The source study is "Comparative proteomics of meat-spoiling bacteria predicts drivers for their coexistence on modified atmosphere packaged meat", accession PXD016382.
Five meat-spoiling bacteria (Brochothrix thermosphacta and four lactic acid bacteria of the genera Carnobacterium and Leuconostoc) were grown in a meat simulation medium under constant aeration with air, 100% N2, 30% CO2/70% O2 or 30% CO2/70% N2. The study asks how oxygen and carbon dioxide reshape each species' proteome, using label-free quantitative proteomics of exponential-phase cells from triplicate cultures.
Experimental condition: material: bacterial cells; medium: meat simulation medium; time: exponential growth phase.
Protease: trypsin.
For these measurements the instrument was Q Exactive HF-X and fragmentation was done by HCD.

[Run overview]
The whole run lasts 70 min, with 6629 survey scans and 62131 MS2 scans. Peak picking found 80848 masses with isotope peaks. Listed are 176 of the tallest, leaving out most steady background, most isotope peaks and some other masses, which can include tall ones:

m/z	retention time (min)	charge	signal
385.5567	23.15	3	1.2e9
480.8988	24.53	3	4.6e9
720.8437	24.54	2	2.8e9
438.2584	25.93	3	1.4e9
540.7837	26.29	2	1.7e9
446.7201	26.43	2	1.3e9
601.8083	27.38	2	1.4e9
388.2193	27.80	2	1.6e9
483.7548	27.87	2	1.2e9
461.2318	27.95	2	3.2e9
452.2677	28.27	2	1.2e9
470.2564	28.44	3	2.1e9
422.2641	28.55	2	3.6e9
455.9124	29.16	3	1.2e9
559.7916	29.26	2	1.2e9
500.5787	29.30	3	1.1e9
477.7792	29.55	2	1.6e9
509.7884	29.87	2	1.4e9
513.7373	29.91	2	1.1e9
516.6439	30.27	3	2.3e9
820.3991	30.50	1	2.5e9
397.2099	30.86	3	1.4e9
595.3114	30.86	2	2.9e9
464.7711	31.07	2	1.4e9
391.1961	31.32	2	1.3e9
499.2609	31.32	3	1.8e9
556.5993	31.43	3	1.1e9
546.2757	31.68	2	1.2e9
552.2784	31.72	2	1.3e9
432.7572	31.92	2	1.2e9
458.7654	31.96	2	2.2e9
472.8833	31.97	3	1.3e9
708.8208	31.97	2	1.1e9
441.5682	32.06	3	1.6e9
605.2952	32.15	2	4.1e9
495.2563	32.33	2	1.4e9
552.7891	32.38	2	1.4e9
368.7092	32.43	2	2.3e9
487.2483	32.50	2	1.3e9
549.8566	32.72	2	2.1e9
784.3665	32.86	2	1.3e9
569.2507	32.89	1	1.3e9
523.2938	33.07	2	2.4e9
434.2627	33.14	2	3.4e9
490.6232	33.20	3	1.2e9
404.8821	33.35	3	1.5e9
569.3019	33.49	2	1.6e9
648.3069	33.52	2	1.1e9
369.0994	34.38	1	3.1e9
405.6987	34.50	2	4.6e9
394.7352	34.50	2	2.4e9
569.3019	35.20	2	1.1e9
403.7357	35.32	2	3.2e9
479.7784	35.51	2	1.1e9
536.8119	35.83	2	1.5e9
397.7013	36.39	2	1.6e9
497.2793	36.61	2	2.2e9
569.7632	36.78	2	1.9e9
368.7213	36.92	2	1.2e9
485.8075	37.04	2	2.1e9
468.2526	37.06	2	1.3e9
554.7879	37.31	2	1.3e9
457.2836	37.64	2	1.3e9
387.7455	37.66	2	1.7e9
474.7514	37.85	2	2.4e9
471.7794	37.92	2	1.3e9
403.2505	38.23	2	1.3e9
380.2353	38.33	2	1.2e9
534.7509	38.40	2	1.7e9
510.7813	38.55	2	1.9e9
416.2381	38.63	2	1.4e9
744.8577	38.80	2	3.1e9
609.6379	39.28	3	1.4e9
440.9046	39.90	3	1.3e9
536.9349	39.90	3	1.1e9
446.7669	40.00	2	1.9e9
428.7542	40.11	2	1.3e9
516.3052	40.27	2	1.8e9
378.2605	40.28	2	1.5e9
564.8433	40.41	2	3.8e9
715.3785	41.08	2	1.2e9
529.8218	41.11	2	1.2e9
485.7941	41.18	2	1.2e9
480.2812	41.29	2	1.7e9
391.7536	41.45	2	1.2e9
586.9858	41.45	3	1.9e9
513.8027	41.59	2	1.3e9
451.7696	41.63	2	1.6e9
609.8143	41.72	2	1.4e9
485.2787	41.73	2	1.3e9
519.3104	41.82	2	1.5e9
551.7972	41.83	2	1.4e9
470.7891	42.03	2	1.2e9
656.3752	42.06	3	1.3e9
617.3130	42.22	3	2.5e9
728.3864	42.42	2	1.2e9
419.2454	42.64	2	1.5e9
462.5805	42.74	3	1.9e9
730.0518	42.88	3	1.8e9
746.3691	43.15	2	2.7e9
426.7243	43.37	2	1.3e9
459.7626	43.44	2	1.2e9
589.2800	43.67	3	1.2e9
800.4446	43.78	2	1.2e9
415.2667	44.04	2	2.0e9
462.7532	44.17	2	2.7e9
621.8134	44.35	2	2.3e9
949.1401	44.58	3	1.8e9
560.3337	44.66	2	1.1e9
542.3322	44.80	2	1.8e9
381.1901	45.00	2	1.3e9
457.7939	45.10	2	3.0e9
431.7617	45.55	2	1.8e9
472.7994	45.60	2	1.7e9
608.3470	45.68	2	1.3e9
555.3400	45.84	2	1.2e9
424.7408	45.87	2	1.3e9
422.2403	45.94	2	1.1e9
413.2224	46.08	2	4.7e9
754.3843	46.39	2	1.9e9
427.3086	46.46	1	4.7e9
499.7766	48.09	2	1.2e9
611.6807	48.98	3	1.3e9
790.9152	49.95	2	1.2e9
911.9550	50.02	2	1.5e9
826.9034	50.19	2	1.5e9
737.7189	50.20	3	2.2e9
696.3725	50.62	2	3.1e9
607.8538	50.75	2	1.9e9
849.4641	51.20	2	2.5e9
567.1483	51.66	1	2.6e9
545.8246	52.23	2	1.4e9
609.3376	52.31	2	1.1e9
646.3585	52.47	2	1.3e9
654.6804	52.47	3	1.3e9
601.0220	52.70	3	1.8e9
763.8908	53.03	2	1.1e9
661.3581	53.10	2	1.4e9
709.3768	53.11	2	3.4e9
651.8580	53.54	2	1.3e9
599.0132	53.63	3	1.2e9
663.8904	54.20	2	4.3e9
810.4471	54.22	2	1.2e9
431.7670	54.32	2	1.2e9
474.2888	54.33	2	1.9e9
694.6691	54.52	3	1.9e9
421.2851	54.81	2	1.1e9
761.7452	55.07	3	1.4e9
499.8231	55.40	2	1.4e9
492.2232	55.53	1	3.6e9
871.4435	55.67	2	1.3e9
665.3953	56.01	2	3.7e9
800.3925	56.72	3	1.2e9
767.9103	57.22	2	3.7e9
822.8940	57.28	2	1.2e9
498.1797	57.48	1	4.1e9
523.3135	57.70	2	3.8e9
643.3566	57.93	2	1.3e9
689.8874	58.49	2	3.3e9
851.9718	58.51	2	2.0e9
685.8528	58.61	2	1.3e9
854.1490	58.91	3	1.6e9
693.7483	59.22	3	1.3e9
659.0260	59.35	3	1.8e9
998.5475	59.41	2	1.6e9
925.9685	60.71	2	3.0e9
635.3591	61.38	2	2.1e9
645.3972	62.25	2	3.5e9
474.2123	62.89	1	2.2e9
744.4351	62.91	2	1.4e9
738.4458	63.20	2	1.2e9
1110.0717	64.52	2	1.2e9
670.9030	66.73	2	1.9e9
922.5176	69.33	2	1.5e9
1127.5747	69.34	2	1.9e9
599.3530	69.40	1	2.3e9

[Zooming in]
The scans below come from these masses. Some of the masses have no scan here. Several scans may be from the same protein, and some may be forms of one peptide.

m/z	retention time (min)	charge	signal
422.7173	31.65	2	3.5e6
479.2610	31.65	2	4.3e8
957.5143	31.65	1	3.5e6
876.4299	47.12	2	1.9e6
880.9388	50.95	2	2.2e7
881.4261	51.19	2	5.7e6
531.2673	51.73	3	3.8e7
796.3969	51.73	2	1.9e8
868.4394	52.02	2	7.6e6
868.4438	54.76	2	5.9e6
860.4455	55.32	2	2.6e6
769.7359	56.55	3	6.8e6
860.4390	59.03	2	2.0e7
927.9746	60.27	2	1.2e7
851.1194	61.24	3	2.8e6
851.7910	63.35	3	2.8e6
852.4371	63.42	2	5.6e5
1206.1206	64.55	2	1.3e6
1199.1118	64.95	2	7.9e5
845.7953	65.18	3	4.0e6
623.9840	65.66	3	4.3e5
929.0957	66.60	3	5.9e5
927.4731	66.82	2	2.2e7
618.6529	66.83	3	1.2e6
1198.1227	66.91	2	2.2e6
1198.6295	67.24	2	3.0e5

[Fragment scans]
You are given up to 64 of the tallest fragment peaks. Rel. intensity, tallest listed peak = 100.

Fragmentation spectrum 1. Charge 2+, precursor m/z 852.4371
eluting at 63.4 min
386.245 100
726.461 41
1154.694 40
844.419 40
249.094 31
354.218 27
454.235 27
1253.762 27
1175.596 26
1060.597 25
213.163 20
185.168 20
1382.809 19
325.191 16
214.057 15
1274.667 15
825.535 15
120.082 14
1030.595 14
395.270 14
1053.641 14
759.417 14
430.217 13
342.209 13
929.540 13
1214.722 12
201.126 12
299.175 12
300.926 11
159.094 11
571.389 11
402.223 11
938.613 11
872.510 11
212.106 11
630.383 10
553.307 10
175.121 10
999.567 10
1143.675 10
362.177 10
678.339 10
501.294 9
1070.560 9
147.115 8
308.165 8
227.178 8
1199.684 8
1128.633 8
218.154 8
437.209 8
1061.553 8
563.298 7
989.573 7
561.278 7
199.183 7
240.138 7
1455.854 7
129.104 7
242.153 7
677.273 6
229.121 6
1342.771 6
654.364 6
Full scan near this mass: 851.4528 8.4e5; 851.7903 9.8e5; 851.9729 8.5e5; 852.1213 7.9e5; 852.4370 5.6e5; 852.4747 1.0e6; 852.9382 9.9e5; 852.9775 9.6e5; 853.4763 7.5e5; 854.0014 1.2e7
Fragment ions: 147.115: y1 +K | 218.154: y2 +A | 386.245: y4 +PA | 759.417: y7 +EMI | 872.510: y8 +L | 1175.596: y11 +DGM | 1274.667: y12 +V | 242.153: b3 +AGL | 299.175: b4 +G | 430.217: b5 +M | 129.104: y1-18 | 201.126: y2-17 | 402.223: a5 | 240.138: PAA internal
Top hit: AGLGMVDGMLEMIPAAK (prob. 90%)
Source protein: Uracil phosphoribosyltransferase (upp, A0AAW9K1K4)

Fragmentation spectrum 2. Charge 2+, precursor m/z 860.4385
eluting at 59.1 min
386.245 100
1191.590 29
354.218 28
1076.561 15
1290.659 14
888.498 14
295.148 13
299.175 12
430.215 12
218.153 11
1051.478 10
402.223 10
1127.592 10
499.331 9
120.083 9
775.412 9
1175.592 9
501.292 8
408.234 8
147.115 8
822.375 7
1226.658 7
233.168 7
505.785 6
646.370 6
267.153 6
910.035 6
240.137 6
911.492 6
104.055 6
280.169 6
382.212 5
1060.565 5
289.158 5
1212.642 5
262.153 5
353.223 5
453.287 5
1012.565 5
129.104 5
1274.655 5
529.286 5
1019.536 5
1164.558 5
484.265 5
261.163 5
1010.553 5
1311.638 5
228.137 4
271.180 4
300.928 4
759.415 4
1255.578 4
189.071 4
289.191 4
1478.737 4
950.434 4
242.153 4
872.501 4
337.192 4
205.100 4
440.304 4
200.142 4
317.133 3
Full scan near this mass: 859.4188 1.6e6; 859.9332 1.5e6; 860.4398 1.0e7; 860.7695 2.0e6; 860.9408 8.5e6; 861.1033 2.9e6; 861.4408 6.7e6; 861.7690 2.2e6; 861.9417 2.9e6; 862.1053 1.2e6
Against scan 1, the neutral mass is about 16.00 Da heavier. Recurring here: scan 1's b3, b4, b5, y1, y2 and y4. Shifted by that mass: that scan's y7 to 775.412, y8 to 888.498, y11 to 1191.590, y12 to 1290.659.
Fragment ions: 147.115: y1 +K | 218.153: y2 +A | 289.191: y3 +A | 386.245: y4 +P | 499.331: y5 +I | 646.370: y6 +M(+15.99) | 775.412: y7 +E | 888.498: y8 +L | 1019.536: y9 +M | 1076.561: y10 +G | 1191.590: y11 +D | 1290.659: y12 +V | 1478.737: y14 +GM | 242.153: b3 +AGL | 299.175: b4 +G | 430.215: b5 +M | 529.286: b6 +V | 129.104: y1-18 | 200.142: y2-18 | 271.180: y3-18 | 1012.565: y10-64 | 1127.592: y11-64 | 1226.658: y12-64 | 402.223: a5 | 501.292: a6 | 189.071: GM internal | 228.137: GLG internal | 240.137: PAA internal | 353.223: IPAA internal | 104.055: imm(M)
Top hit: AGLGMVDGMLEM(+15.99)IPAAK (prob. 99%)
Source protein: Uracil phosphoribosyltransferase (upp, A0AAW9K1K4)

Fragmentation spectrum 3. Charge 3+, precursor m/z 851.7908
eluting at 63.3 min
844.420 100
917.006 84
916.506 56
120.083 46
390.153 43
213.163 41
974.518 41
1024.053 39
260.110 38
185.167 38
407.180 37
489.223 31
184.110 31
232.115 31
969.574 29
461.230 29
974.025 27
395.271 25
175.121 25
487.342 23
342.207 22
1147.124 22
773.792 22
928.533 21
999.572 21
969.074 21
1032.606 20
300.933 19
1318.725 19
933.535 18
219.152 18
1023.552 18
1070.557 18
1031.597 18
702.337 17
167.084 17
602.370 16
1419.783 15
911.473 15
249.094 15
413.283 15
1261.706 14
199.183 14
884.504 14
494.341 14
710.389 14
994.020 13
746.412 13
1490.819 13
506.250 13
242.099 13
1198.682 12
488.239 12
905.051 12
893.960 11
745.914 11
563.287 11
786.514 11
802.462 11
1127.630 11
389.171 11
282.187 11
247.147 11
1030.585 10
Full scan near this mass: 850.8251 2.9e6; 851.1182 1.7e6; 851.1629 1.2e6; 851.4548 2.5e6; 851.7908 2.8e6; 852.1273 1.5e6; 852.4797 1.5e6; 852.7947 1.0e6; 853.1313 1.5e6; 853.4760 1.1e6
Fragment ions: 175.121: y1 +R | 487.342: y4 +ALK | 602.370: y5 +D | 933.535: y8 +M(+15.99)AI | 1261.706: y12 | 1318.725: y13 +G | 1419.783: y14 +T | 710.389: y14^2+ | 1490.819: y15 +A | 745.914: y15^2+ | 802.462: y16^2+ +L | 916.506: y18^2+ +PM | 974.025: y19^2+ +D | 1023.552: y20^2+ +V | 260.110: b2 +QM | 407.180: b3 +F | 506.250: b4 +V | 884.504: y18-64^2+ | 242.099: b2-18 | 389.171: b3-18 | 390.153: b3-17 | 488.239: b4-18 | 489.223: b4-17 | 702.337: b6-18 | 232.115: a2 | 120.083: imm(F) | 746.412: y15^2+ M+1 | 917.006: y18^2+ M+1 | 1024.053: y20^2+ M+1
Top hit: QMFVVDPMLATGGSAIM(+15.99)AIDALKR isolated at M+2 (prob. 99%)
Source protein: Uracil phosphoribosyltransferase (upp, A0AAW9K1K4)

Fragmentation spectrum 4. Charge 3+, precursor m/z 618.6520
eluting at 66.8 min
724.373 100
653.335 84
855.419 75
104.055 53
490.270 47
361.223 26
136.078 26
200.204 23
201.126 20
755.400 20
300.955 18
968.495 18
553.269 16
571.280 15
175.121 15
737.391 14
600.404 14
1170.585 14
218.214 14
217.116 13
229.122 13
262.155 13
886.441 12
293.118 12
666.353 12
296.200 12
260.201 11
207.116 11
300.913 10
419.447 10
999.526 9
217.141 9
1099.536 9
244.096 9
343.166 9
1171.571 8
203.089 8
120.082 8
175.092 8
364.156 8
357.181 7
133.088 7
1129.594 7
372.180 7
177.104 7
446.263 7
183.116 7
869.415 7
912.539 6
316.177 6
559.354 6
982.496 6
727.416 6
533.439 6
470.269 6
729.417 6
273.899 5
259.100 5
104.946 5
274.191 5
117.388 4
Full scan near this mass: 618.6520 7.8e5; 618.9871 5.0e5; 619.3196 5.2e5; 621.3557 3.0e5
Fragment ions: 175.121: y1 +R | 262.155: y2 +S | 361.223: y3 +V | 490.270: y4 +E | 653.335: y5 +Y | 724.373: y6 +A | 855.419: y7 +M | 968.495: y8 +L | 1099.536: y9 +M | 1170.585: y10 +A | 229.122: b2 +EV | 571.280: b5 +VNE | 755.400: b7 +IA | 886.441: b8 +M | 999.526: b9 +L | 553.269: b5-18 | 666.353: b6-18 | 737.391: b7-18 | 869.415: b8-17 | 982.496: b9-17 | 201.126: a2 | 175.092: AM-28 internal | 203.089: AM internal | 244.096: NE internal | 293.118: YE internal | 343.166: VNE internal | 357.181: NEI internal | 364.156: AYE internal | 104.055: imm(M) | 136.078: imm(Y)
Top hit: EVVNEIAMLMAYEVSR (prob. 99%)
Source protein: Uracil phosphoribosyltransferase (upp, A0AAW9K1K4)

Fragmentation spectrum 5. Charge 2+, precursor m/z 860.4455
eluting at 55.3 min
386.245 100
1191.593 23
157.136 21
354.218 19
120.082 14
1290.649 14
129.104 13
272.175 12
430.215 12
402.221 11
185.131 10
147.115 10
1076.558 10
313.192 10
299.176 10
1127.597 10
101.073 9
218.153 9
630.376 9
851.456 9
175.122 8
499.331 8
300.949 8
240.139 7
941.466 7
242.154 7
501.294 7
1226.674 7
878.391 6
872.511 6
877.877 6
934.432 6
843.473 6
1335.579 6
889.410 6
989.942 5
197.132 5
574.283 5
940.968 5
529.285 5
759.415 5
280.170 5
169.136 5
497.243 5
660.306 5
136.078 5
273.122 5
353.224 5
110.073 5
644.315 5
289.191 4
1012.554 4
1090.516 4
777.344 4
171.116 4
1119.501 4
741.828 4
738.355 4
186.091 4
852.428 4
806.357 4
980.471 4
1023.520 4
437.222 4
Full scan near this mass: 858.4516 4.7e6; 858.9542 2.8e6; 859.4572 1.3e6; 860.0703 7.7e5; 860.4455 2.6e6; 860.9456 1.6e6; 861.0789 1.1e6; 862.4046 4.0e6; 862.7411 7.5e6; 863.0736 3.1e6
The same precursor as scan 2, but 4 min earlier. A modification may sit on another residue here, which would move the fragments between the two sites. Recurring here: that scan's y1, y2, y3, y4, y5, y10, y11 and y12.
Fragment ions: 147.115: y1 +K | 218.153: y2 +A | 289.191: y3 +A | 386.245: y4 +P | 499.331: y5 +I | 630.376: y6 +M | 759.415: y7 +E | 872.511: y8 +L | 1076.558: y10 +GM(+15.99) | 1191.593: y11 +D | 1290.649: y12 +V | 242.154: b3 +AGL | 299.176: b4 +G | 430.215: b5 +M | 529.285: b6 +V | 644.315: b7 +D | 1090.516: b11 | 129.104: y1-18 | 1127.597: y11-64 | 101.073: a2 | 402.221: a5 | 501.294: a6 | 171.116: GL internal | 240.139: PAA internal | 353.224: IPAA internal
Top hit: AGLGMVDGM(+15.99)LEMIPAAK (prob. 90%)
Source protein: Uracil phosphoribosyltransferase (upp, A0AAW9K1K4)

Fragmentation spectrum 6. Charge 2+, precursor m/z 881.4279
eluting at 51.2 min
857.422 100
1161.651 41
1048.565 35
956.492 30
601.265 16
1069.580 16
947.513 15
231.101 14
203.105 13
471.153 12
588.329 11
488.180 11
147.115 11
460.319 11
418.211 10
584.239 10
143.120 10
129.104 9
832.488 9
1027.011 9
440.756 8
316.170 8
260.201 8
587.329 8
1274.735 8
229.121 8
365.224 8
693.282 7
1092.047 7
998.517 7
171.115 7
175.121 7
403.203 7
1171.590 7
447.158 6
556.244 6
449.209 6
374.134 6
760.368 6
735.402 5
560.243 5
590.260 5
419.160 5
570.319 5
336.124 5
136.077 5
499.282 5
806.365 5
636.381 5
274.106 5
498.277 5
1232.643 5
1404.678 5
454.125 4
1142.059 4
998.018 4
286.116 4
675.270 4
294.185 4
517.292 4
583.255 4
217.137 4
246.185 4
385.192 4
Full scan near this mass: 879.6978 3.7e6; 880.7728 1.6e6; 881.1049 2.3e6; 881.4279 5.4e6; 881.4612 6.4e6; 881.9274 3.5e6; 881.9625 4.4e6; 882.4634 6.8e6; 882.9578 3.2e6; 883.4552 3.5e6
Fragment ions: 175.121: y1 +R | 418.211: y4 +AGD | 590.260: y6 +GD | 760.368: y8 +GL | 857.422: y9 +P | 956.492: y10 +V | 1069.580: y11 +I | 1232.643: y12 +Y | 229.121: b2 +LD | 693.282: b6 | 806.365: b7 +I | 675.270: b6-18 | 336.124: N(+0.98)GY internal | 449.209: N(+0.98)GYI internal | 136.077: imm(Y)
Top hit: LDEN(+0.98)GYIVPGLGDAGDR (prob. 95%)
Source protein: Uracil phosphoribosyltransferase (upp, A0AAW9K1K4)

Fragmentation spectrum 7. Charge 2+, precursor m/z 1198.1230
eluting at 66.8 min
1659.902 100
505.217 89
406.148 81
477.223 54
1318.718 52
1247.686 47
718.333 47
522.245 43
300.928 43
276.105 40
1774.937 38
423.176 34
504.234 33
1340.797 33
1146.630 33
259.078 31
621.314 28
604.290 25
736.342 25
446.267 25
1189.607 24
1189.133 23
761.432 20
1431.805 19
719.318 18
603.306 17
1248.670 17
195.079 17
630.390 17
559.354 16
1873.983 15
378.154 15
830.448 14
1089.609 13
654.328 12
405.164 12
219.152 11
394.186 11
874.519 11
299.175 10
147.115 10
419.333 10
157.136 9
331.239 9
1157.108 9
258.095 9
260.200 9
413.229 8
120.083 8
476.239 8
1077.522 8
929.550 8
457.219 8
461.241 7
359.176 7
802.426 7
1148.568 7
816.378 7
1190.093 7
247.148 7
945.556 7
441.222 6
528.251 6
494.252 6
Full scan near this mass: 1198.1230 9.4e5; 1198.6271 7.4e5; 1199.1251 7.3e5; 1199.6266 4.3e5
Fragment ions: 147.115: y1 +K | 260.200: y2 +L | 331.239: y3 +A | 446.267: y4 +D | 559.354: y5 +I | 630.390: y6 +A | 761.432: y7 +M | 874.519: y8 +I | 945.556: y9 +A | 1089.609: y11 +GS | 1146.630: y12 +G | 1247.686: y13 +T | 1318.718: y14 +A | 1431.805: y15 +L | 1659.902: y17 +PM | 830.448: y17^2+ | 1774.937: y18 +D | 1873.983: y19 +V | 276.105: b2 +QM(+15.99) | 423.176: b3 +F | 522.245: b4 +V | 621.314: b5 +V | 736.342: b6 +D | 1077.522: b9 +PML | 1148.568: b10 +A | 258.095: b2-18 | 259.078: b2-17 | 359.176: b3-64 | 405.164: b3-18 | 406.148: b3-17 | 504.234: b4-18 | 505.217: b4-17 | 603.306: b5-18 | 604.290: b5-17 | 718.333: b6-18 | 719.318: b6-17 | 816.378: b7-17 | 494.252: a4 | 1189.607: p-17^2+ | 219.152: FV-28 internal | 247.148: FV internal | 394.186: M(+15.99)FV internal | 413.229: PMLA internal | 457.219: DPML internal | 120.083: imm(F)
Top hit: QM(+15.99)FVVDPMLATGGSAIMAIDALK (prob. 99%)
Source protein: Uracil phosphoribosyltransferase (upp, A0AAW9K1K4)

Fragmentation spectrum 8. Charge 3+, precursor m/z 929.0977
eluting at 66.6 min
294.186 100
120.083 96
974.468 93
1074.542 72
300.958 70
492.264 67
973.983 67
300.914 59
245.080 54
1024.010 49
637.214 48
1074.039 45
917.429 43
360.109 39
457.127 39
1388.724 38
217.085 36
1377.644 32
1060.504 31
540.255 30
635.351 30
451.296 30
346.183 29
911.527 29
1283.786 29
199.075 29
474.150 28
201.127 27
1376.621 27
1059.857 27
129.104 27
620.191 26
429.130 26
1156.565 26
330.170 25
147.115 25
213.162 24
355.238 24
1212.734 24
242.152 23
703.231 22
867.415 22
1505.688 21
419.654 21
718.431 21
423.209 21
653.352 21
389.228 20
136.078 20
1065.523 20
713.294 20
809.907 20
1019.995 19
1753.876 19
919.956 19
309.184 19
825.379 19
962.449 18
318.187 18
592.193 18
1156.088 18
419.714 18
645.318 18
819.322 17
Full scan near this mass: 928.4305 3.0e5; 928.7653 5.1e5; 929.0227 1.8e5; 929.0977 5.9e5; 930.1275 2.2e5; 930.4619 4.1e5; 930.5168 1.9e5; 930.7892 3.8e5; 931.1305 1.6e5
Fragment ions: no ion series assigned
Top hit: unidentified

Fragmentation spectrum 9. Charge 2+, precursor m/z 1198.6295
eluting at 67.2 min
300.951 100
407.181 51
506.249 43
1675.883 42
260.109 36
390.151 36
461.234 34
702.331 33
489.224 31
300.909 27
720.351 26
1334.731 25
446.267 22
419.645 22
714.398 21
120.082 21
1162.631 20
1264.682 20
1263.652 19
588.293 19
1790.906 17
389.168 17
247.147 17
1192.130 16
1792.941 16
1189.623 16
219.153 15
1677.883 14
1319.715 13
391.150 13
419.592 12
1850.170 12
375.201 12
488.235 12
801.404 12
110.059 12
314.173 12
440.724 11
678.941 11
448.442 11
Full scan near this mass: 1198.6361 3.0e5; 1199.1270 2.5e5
Fragment ions: 446.267: y4 | 1162.631: y12 | 1263.652: y13 +T | 1334.731: y14 +A | 1675.883: y17 +PML | 1790.906: y18 +D | 260.109: b2 +QM | 407.181: b3 +F | 506.249: b4 +V | 720.351: b6 +VD | 389.168: b3-18 | 390.151: b3-17 | 488.235: b4-18 | 489.224: b4-17 | 588.293: b5-17 | 702.331: b6-18 | 1189.623: p-17^2+ | 219.153: FV-28 internal | 247.147: FV internal | 314.173: VVD internal | 120.082: imm(F)
Top hit: QMFVVDPMLATGGSAIM(+15.99)AIDALK isolated at M+1 (prob. 90%)
Source protein: Uracil phosphoribosyltransferase (upp, A0AAW9K1K4)

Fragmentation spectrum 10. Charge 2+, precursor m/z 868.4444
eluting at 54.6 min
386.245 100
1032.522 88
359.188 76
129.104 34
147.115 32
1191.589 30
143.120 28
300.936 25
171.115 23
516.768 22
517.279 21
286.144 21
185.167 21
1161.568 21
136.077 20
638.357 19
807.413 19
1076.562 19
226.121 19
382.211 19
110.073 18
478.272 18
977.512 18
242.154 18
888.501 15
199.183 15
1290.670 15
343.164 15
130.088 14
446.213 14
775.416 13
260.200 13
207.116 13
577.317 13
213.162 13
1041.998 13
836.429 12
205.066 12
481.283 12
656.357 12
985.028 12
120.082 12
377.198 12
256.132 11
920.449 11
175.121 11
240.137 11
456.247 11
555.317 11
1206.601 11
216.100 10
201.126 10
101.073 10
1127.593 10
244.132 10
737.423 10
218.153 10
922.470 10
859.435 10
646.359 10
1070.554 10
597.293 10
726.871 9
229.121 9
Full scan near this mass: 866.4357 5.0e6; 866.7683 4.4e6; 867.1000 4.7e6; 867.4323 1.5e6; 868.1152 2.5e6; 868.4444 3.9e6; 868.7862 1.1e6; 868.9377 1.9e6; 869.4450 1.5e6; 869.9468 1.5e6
Relative to scan 5, the neutral mass is about 16.00 Da heavier. The peaks in common include that scan's b3, y1, y2, y4, y10, y11 and y12. Shifted by that mass: that scan's b5 to 446.213, y7 to 775.416, y8 to 888.501.
Fragment ions: 147.115: y1 +K | 218.153: y2 +A | 386.245: y4 +PA | 775.416: y7 +EM(+15.99)I | 888.501: y8 +L | 1076.562: y10 +GM | 1191.589: y11 +D | 1290.670: y12 +V | 242.154: b3 +AGL | 446.213: b5 +GM(+15.99) | 129.104: y1-18 | 130.088: y1-17 | 201.126: y2-17 | 1127.593: y11-64 | 382.211: b5-64 | 481.283: b6-64 | 101.073: a2 | 859.435: p-18^2+ | 240.137: PAA internal
Top hit: AGLGM(+15.99)VDGMLEM(+15.99)IPAAK (prob. 90%)
Source protein: Uracil phosphoribosyltransferase (upp, A0AAW9K1K4)

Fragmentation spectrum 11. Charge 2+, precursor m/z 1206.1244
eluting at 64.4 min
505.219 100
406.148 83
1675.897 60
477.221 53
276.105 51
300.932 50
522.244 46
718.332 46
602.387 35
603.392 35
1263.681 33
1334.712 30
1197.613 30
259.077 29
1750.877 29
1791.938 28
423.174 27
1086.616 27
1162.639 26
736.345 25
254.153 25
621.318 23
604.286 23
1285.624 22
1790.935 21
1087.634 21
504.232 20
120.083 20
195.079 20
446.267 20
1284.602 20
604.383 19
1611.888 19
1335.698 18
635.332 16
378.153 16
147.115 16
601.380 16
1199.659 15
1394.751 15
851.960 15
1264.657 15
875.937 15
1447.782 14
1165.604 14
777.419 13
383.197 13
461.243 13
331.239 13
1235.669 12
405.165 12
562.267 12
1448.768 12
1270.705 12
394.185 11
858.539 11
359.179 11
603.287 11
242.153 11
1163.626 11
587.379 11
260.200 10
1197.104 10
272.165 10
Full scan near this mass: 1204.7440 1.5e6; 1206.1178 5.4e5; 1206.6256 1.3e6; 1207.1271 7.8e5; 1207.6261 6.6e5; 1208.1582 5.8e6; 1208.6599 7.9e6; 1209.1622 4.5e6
Relative to scan 7, this peptide measures about 16.00 Da heavier. Shared peaks include scan 7's b3, b4, b5, b6, y1, y2, y3 and y4. Shifted by that mass: that scan's y7 to 777.419, y12 to 1162.639, y13 to 1263.681, y14 to 1334.712, y15 to 1447.782.
Fragment ions: 147.115: y1 +K | 260.200: y2 +L | 331.239: y3 +A | 446.267: y4 +D | 777.419: y7 +M(+15.99)AI | 1162.639: y12 | 1263.681: y13 +T | 1334.712: y14 +A | 1447.782: y15 +L | 1675.897: y17 +PM | 1790.935: y18 +D | 276.105: b2 +QM(+15.99) | 423.174: b3 +F | 522.244: b4 +V | 621.318: b5 +V | 736.345: b6 +D | 1611.888: y17-64 | 259.077: b2-17 | 359.179: b3-64 | 405.165: b3-18 | 406.148: b3-17 | 504.232: b4-18 | 505.219: b4-17 | 604.286: b5-17 | 718.332: b6-18 | 1197.104: p-18^2+ | 1197.613: p-17^2+ | 254.153: SAI-18 internal | 272.165: SAI internal | 394.185: M(+15.99)FV internal | 461.243: FVVD internal | 120.083: imm(F) | 1791.938: y18 M+1
Top hit: QM(+15.99)FVVDPMLATGGSAIM(+15.99)AIDALK (prob. 99%)
Source protein: Uracil phosphoribosyltransferase (upp, A0AAW9K1K4)

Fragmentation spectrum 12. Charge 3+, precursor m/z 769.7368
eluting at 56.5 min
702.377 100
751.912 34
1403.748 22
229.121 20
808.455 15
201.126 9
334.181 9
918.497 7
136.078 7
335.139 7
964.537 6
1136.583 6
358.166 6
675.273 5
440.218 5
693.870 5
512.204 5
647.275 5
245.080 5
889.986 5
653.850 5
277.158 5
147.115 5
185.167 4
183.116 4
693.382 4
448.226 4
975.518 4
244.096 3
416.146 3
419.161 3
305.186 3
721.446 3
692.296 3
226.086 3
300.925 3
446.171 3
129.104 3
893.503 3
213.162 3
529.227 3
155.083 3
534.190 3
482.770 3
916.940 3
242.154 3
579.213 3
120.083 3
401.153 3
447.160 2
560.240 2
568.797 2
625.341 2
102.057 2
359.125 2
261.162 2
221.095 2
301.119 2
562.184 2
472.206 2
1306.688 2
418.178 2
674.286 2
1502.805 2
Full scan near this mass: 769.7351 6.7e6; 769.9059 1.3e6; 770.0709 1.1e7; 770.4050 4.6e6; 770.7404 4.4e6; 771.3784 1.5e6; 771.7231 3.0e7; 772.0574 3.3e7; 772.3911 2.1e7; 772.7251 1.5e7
Fragment ions: 147.115: y1 +K | 305.186: y3 +GT | 721.446: y6 +RLF | 893.503: y8 +GD | 964.537: y9 +A | 482.770: y9^2+ | 1136.583: y11 +GD | 568.797: y11^2+ | 625.341: y12^2+ +L | 1306.688: y13 +G | 653.850: y13^2+ | 1403.748: y14 +P | 702.377: y14^2+ | 1502.805: y15 +V | 751.912: y15^2+ | 808.455: y16^2+ +I | 889.986: y17^2+ +Y | 918.497: y18^2+ +G | 975.518: y19^2+ +N | 229.121: b2 +LD | 358.166: b3 +E | 472.206: b4 +N | 529.227: b5 +G | 692.296: b6 +Y | 129.104: y1-18 | 693.870: y14-17^2+ | 512.204: b5-17 | 674.286: b6-18 | 675.273: b6-17 | 201.126: a2 | 155.083: PG internal | 185.167: IV-28 internal | 213.162: IV internal | 221.095: GY internal | 226.086: EN-18 internal | 244.096: EN internal | 245.080: DE internal | 261.162: LF internal | 277.158: YI internal | 301.119: ENG internal | 334.181: GYI internal | 335.139: NGY internal | 359.125: DEN internal | 416.146: DENG internal | 440.218: PGLGD internal | 448.226: NGYI internal | 102.057: imm(E) | 120.083: imm(F) | 136.078: imm(Y)
Top hit: LDENGYIVPGLGDAGDRLFGTK (prob. 99%)
Source protein: Uracil phosphoribosyltransferase (upp, A0AAW9K1K4)

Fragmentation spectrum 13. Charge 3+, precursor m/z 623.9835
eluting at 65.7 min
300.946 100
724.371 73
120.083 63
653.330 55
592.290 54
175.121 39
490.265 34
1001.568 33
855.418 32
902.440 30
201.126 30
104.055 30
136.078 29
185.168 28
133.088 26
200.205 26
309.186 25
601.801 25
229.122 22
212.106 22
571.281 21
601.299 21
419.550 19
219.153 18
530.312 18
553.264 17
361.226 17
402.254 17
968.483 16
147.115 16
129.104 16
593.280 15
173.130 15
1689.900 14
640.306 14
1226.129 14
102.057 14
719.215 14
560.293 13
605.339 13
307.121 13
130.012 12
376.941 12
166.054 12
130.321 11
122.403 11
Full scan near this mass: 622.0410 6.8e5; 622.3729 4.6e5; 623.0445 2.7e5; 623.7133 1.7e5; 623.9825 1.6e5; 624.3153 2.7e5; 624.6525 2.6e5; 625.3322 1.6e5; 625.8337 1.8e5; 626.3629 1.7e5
Against scan 4, the neutral mass is about 15.99 Da heavier. The peaks in common include that scan's b5, y1, y3, y4, y5, y6, y7 and y8. Shifted by that mass: scan 4's b8 to 902.440.
Fragment ions: 175.121: y1 +R | 361.226: y3 +VS | 490.265: y4 +E | 653.330: y5 +Y | 724.371: y6 +A | 855.418: y7 +M | 968.483: y8 +L | 229.122: b2 +EV | 571.281: b5 +VNE | 902.440: b8 +IAM(+15.99) | 553.264: b5-18 | 102.057: a1 | 201.126: a2 | 104.055: imm(M) | 136.078: imm(Y)
Top hit: EVVNEIAM(+15.99)LMAYEVSR (prob. 99%)
Source protein: Uracil phosphoribosyltransferase (upp, A0AAW9K1K4)

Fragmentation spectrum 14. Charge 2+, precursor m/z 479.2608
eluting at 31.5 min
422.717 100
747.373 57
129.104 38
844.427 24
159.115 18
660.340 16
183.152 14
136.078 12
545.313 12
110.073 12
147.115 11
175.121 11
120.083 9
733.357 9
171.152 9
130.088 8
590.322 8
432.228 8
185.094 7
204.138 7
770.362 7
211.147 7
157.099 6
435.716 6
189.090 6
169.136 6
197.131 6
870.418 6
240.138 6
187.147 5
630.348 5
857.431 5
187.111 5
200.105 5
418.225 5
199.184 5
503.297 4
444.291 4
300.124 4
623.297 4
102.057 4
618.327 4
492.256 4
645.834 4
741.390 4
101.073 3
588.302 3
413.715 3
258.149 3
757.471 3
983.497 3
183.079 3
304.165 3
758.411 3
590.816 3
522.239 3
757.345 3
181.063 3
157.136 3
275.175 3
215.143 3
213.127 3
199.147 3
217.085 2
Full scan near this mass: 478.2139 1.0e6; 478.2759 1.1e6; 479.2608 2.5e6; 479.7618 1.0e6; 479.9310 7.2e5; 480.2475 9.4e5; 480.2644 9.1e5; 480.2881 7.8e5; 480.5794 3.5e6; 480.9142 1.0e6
Fragment ions: 175.121: y1 +R | 304.165: y2 +E | 432.228: y3 +Q | 545.313: y4 +I | 660.340: y5 +D | 747.373: y6 +S | 844.427: y7 +P | 422.717: y7^2+ | 211.147: b2 +LP | 413.715: y7-18^2+ | 183.152: a2 | 157.099: PS-28 internal | 185.094: PS internal | 300.124: PSD internal | 101.073: imm(Q) | 102.057: imm(E)
Top hit: LPSDIQER (prob. 99%)
Source protein: Uracil phosphoribosyltransferase (upp, A0AAW9K1K4)

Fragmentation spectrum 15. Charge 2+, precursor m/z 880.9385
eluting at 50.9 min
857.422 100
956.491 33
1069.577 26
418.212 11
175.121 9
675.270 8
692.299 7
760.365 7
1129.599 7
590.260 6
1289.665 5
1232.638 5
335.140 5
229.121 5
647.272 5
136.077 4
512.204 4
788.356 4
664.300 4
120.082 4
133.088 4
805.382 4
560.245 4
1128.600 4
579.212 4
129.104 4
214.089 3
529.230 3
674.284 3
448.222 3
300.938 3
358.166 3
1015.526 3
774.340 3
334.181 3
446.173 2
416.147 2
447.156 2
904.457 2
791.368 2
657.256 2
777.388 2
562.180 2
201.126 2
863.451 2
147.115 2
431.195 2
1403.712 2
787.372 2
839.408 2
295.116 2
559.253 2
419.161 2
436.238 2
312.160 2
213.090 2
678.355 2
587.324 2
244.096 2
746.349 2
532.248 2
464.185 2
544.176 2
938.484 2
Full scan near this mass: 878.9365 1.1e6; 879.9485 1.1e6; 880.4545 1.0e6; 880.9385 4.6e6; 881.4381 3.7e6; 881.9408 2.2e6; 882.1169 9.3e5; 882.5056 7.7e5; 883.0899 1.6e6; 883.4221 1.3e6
Against scan 6, the neutral mass is about 0.98 Da lighter. Recurring here: scan 6's y1, y4, y6, y8, y9, y10, y11 and y12. Shifted by that mass: that scan's b6 to 692.299, b7 to 805.382.
Fragment ions: 175.121: y1 +R | 418.212: y4 +AGD | 590.260: y6 +GD | 760.365: y8 +GL | 857.422: y9 +P | 956.491: y10 +V | 1069.577: y11 +I | 1232.638: y12 +Y | 1289.665: y13 +G | 1403.712: y14 +N | 229.121: b2 +LD | 358.166: b3 +E | 529.230: b5 +NG | 692.299: b6 +Y | 805.382: b7 +I | 904.457: b8 +V | 839.408: y9-18 | 938.484: y10-18 | 512.204: b5-17 | 674.284: b6-18 | 675.270: b6-17 | 787.372: b7-18 | 788.356: b7-17 | 201.126: a2 | 664.300: a6 | 777.388: a7 | 244.096: EN internal | 334.181: GYI internal | 335.140: NGY internal | 416.147: DENG internal | 448.222: NGYI internal | 464.185: ENGY internal | 136.077: imm(Y)
Top hit: LDENGYIVPGLGDAGDR (prob. 99%)
Source protein: Uracil phosphoribosyltransferase (upp, A0AAW9K1K4)

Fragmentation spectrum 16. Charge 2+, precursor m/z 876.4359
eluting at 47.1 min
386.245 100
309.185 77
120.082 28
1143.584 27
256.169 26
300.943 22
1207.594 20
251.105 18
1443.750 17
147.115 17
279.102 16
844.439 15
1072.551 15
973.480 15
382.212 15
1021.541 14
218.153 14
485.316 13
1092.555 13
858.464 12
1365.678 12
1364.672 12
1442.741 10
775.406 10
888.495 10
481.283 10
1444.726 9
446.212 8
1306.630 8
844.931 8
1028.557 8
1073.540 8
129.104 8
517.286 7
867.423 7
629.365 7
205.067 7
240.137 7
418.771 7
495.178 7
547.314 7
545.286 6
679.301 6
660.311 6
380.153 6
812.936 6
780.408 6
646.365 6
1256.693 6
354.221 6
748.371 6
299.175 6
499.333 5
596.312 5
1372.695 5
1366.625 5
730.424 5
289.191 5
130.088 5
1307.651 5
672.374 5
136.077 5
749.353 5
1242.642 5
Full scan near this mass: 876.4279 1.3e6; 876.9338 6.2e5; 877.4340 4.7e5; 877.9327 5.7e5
Fragment ions: 147.115: y1 +K | 218.153: y2 +A | 289.191: y3 +A | 386.245: y4 +P | 499.333: y5 +I | 1092.555: y10 | 1207.594: y11 +D | 299.175: b4 | 446.212: b5 +M(+15.99) | 545.286: b6 +V | 660.311: b7 +D | 1366.625: b13 | 129.104: y1-18 | 130.088: y1-17 | 382.212: b5-64 | 481.283: b6-64 | 596.312: b7-64 | 517.286: a6 | 844.439: p-64^2+ | 867.423: p-18^2+ | 240.137: PAA internal
Top hit: AGLGM(+15.99)VDGM(+31.99)LEMIPAAK (prob. 50%) / AGLGM(+15.99)VDGMLEM(+31.99)IPAAK (prob. 40%)
The doubt is over which residue is modified.
Source protein: Uracil phosphoribosyltransferase (upp, A0AAW9K1K4)

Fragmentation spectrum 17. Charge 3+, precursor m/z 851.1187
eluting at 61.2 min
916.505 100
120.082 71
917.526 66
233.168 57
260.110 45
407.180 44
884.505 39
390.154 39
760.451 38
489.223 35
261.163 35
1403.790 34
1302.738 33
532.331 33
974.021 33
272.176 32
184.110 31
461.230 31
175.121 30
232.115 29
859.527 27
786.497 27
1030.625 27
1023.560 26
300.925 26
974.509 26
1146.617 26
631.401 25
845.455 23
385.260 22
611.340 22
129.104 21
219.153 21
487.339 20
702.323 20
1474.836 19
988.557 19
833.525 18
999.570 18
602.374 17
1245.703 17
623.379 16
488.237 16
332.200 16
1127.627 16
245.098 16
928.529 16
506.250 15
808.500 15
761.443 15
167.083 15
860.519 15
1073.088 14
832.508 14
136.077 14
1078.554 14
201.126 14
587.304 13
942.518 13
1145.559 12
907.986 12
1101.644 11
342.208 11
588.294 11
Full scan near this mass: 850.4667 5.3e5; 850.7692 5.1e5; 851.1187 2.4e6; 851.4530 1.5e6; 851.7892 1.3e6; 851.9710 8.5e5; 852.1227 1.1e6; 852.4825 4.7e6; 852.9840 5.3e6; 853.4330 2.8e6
Relative to scan 11, this peptide measures about 140.10 Da heavier. Shifted by that mass: scan 11's y7 to 917.526 (y8 here), y12 to 1302.738 (y13 here), y13 to 1403.790 (y14 here), y14 to 1474.836 (y15 here).
Fragment ions: 175.121: y1 +R | 487.339: y4 +ALK | 602.374: y5 +D | 786.497: y7 +AI | 917.526: y8 +M | 1030.625: y9 +I | 1101.644: y10 +A | 1245.703: y12 +GS | 1302.738: y13 +G | 1403.790: y14 +T | 1474.836: y15 +A | 916.505: y18^2+ +PM(+15.99)L | 974.021: y19^2+ +D | 1023.560: y20^2+ +V | 1073.088: y21^2+ +V | 1146.617: y22^2+ +F | 260.110: b2 +QM | 407.180: b3 +F | 506.250: b4 +V | 884.505: y18-64^2+ | 907.986: y18-17^2+ | 390.154: b3-17 | 488.237: b4-18 | 489.223: b4-17 | 587.304: b5-18 | 588.294: b5-17 | 232.115: a2 | 845.455: p-17^3+ | 245.098: PM(+15.99) internal | 120.082: imm(F)
Top hit: QMFVVDPM(+15.99)LATGGSAIMAIDALKR (prob. 99%)
Source protein: Uracil phosphoribosyltransferase (upp, A0AAW9K1K4)
Likely also present: LLDYAQAGDNIGALLR (2+), giving 342.208: b3 | 928.529: y9 | 999.570: y10 | 1127.627: y11

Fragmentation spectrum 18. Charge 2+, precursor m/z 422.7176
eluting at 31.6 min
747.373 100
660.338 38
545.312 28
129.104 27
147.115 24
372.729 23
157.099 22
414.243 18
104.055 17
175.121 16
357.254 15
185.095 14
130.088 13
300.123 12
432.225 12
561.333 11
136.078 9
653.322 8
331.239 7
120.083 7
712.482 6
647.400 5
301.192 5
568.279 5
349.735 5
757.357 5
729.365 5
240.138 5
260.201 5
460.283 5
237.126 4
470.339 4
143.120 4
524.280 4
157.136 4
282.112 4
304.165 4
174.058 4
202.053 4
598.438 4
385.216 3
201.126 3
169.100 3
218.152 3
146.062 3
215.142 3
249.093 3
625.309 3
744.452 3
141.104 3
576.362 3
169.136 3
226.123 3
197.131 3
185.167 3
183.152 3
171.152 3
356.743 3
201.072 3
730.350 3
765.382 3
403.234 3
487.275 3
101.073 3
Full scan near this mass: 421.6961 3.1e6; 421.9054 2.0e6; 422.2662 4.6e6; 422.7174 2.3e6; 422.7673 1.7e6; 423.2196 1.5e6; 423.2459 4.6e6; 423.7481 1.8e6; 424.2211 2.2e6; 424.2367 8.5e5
Against scan 14, this peptide measures about 113.09 Da lighter. The two peak together, so the shorter may have broken off the longer in the ion source. Shared peaks include scan 14's y1, y2, y3, y4, y5 and y6.
Fragment ions: 175.121: y1 +R | 304.165: y2 +E | 432.225: y3 +Q | 545.312: y4 +I | 660.338: y5 +D | 747.373: y6 +S | 185.095: b2 +PS | 300.123: b3 +D | 729.365: y6-18 | 730.350: y6-17 | 282.112: b3-18 | 157.099: a2 | 101.073: imm(Q)
Top hit: PSDIQER (prob. 98%)
Source protein: Uracil phosphoribosyltransferase (upp, A0AAW9K1K4)

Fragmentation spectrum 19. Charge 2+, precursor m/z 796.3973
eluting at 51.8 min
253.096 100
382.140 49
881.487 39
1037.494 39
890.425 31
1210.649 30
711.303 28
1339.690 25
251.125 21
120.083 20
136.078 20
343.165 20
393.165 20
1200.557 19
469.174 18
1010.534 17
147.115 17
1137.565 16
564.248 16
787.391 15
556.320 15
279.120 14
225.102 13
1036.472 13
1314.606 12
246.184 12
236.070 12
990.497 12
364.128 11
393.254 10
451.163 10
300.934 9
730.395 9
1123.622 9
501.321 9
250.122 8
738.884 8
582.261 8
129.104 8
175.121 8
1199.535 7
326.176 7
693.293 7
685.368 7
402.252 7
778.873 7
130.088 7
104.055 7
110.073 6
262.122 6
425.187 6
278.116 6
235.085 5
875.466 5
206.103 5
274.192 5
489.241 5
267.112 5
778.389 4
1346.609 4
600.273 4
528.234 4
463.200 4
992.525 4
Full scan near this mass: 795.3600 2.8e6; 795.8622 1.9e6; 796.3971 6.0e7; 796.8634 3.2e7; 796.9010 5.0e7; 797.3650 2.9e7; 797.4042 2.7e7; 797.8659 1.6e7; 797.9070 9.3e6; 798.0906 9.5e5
Fragment ions: 147.115: y1 +K | 246.184: y2 +V | 393.254: y3 +F | 556.320: y4 +Y | 685.368: y5 +E | 881.487: y7 +PV | 1010.534: y8 +E | 1123.622: y9 +L | 1210.649: y10 +S | 1339.690: y11 +E | 738.884: y12^2+ +H | 253.096: b2 +DH | 382.140: b3 +E | 469.174: b4 +S | 582.261: b5 +L | 711.303: b6 +E | 1036.472: b9 +PVE | 1199.535: b10 +Y | 600.273: b10^2+ | 1346.609: b11 +F | 129.104: y1-18 | 130.088: y1-17 | 992.525: y8-18 | 235.085: b2-18 | 364.128: b3-18 | 451.163: b4-18 | 564.248: b5-18 | 693.293: b6-18 | 225.102: a2 | 787.391: p-18^2+ | 267.112: HE internal | 326.176: EPV internal | 489.241: PVEY internal | 110.073: imm(H) | 120.083: imm(F) | 136.078: imm(Y)
Top hit: DHESLEPVEYFVK (prob. 99%)
Source protein: Uracil phosphoribosyltransferase (upp, A0AAW9K1K4)
Likely also present: MFNYFC(+57.02)NDVQVR (2+), giving 175.121: y1 | 274.192: y2 | 279.120: b2 | 393.165: b3 | 402.252: y3 | 501.321: y4 | 730.395: y6 | 890.425: y7 | 1037.494: y8 | 1200.557: y9 | 1314.606: y10

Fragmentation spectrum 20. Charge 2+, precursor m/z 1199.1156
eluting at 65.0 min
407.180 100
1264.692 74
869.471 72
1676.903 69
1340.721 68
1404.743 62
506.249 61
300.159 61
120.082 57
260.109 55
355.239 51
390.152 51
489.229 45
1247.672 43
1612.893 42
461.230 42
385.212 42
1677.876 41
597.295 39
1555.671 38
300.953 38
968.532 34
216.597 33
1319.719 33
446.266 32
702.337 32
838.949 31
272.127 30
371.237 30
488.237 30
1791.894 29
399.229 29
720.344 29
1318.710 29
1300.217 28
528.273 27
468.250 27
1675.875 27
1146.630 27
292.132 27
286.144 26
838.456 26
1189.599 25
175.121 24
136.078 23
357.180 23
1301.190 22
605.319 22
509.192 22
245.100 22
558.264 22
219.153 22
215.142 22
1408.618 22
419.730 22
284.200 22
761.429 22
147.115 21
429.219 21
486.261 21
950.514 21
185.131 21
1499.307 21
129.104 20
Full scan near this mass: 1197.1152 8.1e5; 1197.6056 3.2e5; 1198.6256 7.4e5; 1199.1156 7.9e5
Fragment ions: 147.115: y1 +K | 446.266: y4 +DAL | 761.429: y7 +MAI | 1146.630: y12 | 1247.672: y13 +T | 1318.710: y14 +A | 1675.875: y17 +PM(+15.99)L | 838.456: y17^2+ | 260.109: b2 +QM | 407.180: b3 +F | 506.249: b4 +V | 605.319: b5 +V | 720.344: b6 +D | 129.104: y1-18 | 390.152: b3-17 | 488.237: b4-18 | 489.229: b4-17 | 702.337: b6-18 | 1189.599: p-17^2+ | 300.159: AID internal | 429.219: PM(+15.99)LA internal | 120.082: imm(F) | 1319.719: y14 M+1
Top hit: QMFVVDPM(+15.99)LATGGSAIMAIDALK isolated at M+2 (prob. 90%)
Source protein: Uracil phosphoribosyltransferase (upp, A0AAW9K1K4)

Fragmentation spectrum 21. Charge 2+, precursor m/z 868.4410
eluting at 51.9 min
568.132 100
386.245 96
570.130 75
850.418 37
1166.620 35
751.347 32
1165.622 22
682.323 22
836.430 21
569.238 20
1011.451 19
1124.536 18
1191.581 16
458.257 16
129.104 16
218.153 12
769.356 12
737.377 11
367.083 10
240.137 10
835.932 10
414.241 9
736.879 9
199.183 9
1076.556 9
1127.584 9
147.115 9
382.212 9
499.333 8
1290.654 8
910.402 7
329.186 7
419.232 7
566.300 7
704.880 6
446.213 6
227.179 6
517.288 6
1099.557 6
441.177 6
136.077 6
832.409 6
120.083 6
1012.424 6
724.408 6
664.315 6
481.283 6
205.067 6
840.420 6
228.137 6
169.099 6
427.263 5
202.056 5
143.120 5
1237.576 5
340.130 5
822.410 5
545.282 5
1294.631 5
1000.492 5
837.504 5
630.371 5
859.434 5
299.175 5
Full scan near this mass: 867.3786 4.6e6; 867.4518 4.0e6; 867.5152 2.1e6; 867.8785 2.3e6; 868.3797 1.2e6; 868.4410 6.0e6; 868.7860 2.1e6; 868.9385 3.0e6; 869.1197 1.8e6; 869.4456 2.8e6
Same precursor as scan 10, but 3 min earlier. A modification may sit on another residue here, which would move the fragments between the two sites. The peaks in common include that scan's b5, y1, y2, y4, y10, y11 and y12.
Fragment ions: 147.115: y1 +K | 218.153: y2 +A | 386.245: y4 +PA | 499.333: y5 +I | 630.371: y6 +M | 1076.556: y10 | 1191.581: y11 +D | 1290.654: y12 +V | 299.175: b4 | 446.213: b5 +M(+15.99) | 545.282: b6 +V | 129.104: y1-18 | 1127.584: y11-64 | 382.212: b5-64 | 481.283: b6-64 | 517.288: a6 | 859.434: p-18^2+ | 228.137: GLG internal | 240.137: PAA internal
Top hit: AGLGM(+15.99)VDGM(+15.99)LEMIPAAK (prob. 95%)
Source protein: Uracil phosphoribosyltransferase (upp, A0AAW9K1K4)

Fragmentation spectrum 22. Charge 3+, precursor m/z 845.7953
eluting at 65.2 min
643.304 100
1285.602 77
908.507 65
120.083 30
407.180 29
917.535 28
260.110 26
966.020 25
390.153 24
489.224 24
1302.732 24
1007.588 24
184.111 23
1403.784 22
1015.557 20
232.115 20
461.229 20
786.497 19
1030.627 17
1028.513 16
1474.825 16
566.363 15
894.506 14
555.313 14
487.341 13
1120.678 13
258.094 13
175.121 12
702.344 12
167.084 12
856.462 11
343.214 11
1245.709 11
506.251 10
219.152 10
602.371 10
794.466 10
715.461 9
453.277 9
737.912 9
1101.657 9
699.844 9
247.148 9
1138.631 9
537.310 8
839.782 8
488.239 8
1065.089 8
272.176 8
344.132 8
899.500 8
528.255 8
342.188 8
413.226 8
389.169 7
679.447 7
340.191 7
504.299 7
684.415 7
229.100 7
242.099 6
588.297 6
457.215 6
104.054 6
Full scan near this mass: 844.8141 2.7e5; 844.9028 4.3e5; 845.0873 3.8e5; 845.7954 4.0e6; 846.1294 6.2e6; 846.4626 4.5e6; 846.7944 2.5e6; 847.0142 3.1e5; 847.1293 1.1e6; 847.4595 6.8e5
Compared with scan 17, this peptide measures about 15.97 Da lighter. The peaks in common include that scan's y7, y8, y9, y10, y12, y13, y14 and y15. Shifted by that mass, divided by the ion's charge: scan 17's y18^2+ to 908.507, y19^2+ to 966.020, y20^2+ to 1015.557, y21^2+ to 1065.089, y22^2+ to 1138.631.
Fragment ions: 175.121: y1 +R | 487.341: y4 +ALK | 602.371: y5 +D | 715.461: y6 +I | 786.497: y7 +A | 917.535: y8 +M | 1030.627: y9 +I | 1101.657: y10 +A | 1245.709: y12 +GS | 1302.732: y13 +G | 1403.784: y14 +T | 1474.825: y15 +A | 737.912: y15^2+ | 794.466: y16^2+ +L | 908.507: y18^2+ +PM | 966.020: y19^2+ +D | 1015.557: y20^2+ +V | 1065.089: y21^2+ +V | 1138.631: y22^2+ +F | 260.110: b2 +QM | 407.180: b3 +F | 506.251: b4 +V | 899.500: y18-18^2+ | 242.099: b2-18 | 389.169: b3-18 | 390.153: b3-17 | 488.239: b4-18 | 489.224: b4-17 | 588.297: b5-17 | 702.344: b6-18 | 232.115: a2 | 839.782: p-18^3+ | 219.152: FV-28 internal | 247.148: FV internal | 342.188: PML internal | 344.132: DPM internal | 413.226: PMLA internal | 457.215: DPML internal | 104.054: imm(M) | 120.083: imm(F)
Top hit: QMFVVDPMLATGGSAIMAIDALKR (prob. 90%)
Source protein: Uracil phosphoribosyltransferase (upp, A0AAW9K1K4)

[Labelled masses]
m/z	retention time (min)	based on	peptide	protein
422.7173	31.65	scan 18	PSDIQER	upp
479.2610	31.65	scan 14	LPSDIQER	upp
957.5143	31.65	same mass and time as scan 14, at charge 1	LPSDIQER	upp
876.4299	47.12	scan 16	AGLGM(+15.99)VDGM(+31.99)LEMIPAAK (site uncertain)	upp
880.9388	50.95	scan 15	LDENGYIVPGLGDAGDR	upp
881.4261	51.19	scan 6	LDEN(+0.98)GYIVPGLGDAGDR	upp
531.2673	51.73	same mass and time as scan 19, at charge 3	DHESLEPVEYFVK	upp
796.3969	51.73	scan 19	DHESLEPVEYFVK	upp
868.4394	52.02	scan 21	AGLGM(+15.99)VDGM(+15.99)LEMIPAAK	upp
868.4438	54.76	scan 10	AGLGM(+15.99)VDGMLEM(+15.99)IPAAK	upp
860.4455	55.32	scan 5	AGLGMVDGM(+15.99)LEMIPAAK	upp
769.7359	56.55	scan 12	LDENGYIVPGLGDAGDRLFGTK	upp
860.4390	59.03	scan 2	AGLGMVDGMLEM(+15.99)IPAAK	upp
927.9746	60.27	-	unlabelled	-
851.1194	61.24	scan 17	QMFVVDPM(+15.99)LATGGSAIMAIDALKR	upp
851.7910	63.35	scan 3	QMFVVDPMLATGGSAIM(+15.99)AIDALKR isolated at M+2	upp
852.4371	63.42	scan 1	AGLGMVDGMLEMIPAAK	upp
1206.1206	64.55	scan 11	QM(+15.99)FVVDPMLATGGSAIM(+15.99)AIDALK	upp
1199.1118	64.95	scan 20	QMFVVDPM(+15.99)LATGGSAIMAIDALK isolated at M+2	upp
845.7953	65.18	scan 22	QMFVVDPMLATGGSAIMAIDALKR	upp
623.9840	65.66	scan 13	EVVNEIAM(+15.99)LMAYEVSR	upp
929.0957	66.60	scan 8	unlabelled	-
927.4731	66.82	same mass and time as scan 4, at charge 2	EVVNEIAMLMAYEVSR	upp
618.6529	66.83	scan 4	EVVNEIAMLMAYEVSR	upp
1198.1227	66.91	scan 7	QM(+15.99)FVVDPMLATGGSAIMAIDALK	upp
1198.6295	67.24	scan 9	QMFVVDPMLATGGSAIM(+15.99)AIDALK isolated at M+1	upp

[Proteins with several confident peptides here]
- Scans 1, 2, 3, 4, 5, 6, 7, 9, 10, 11, 12, 13, 14, 15, 16, 17, 18, 19, 20, 21 and 22: 9 peptides of Uracil phosphoribosyltransferase (upp, A0AAW9K1K4). These scans cover residues 31-46, 80-96, 105-149 and 188-209 of its 209 residues.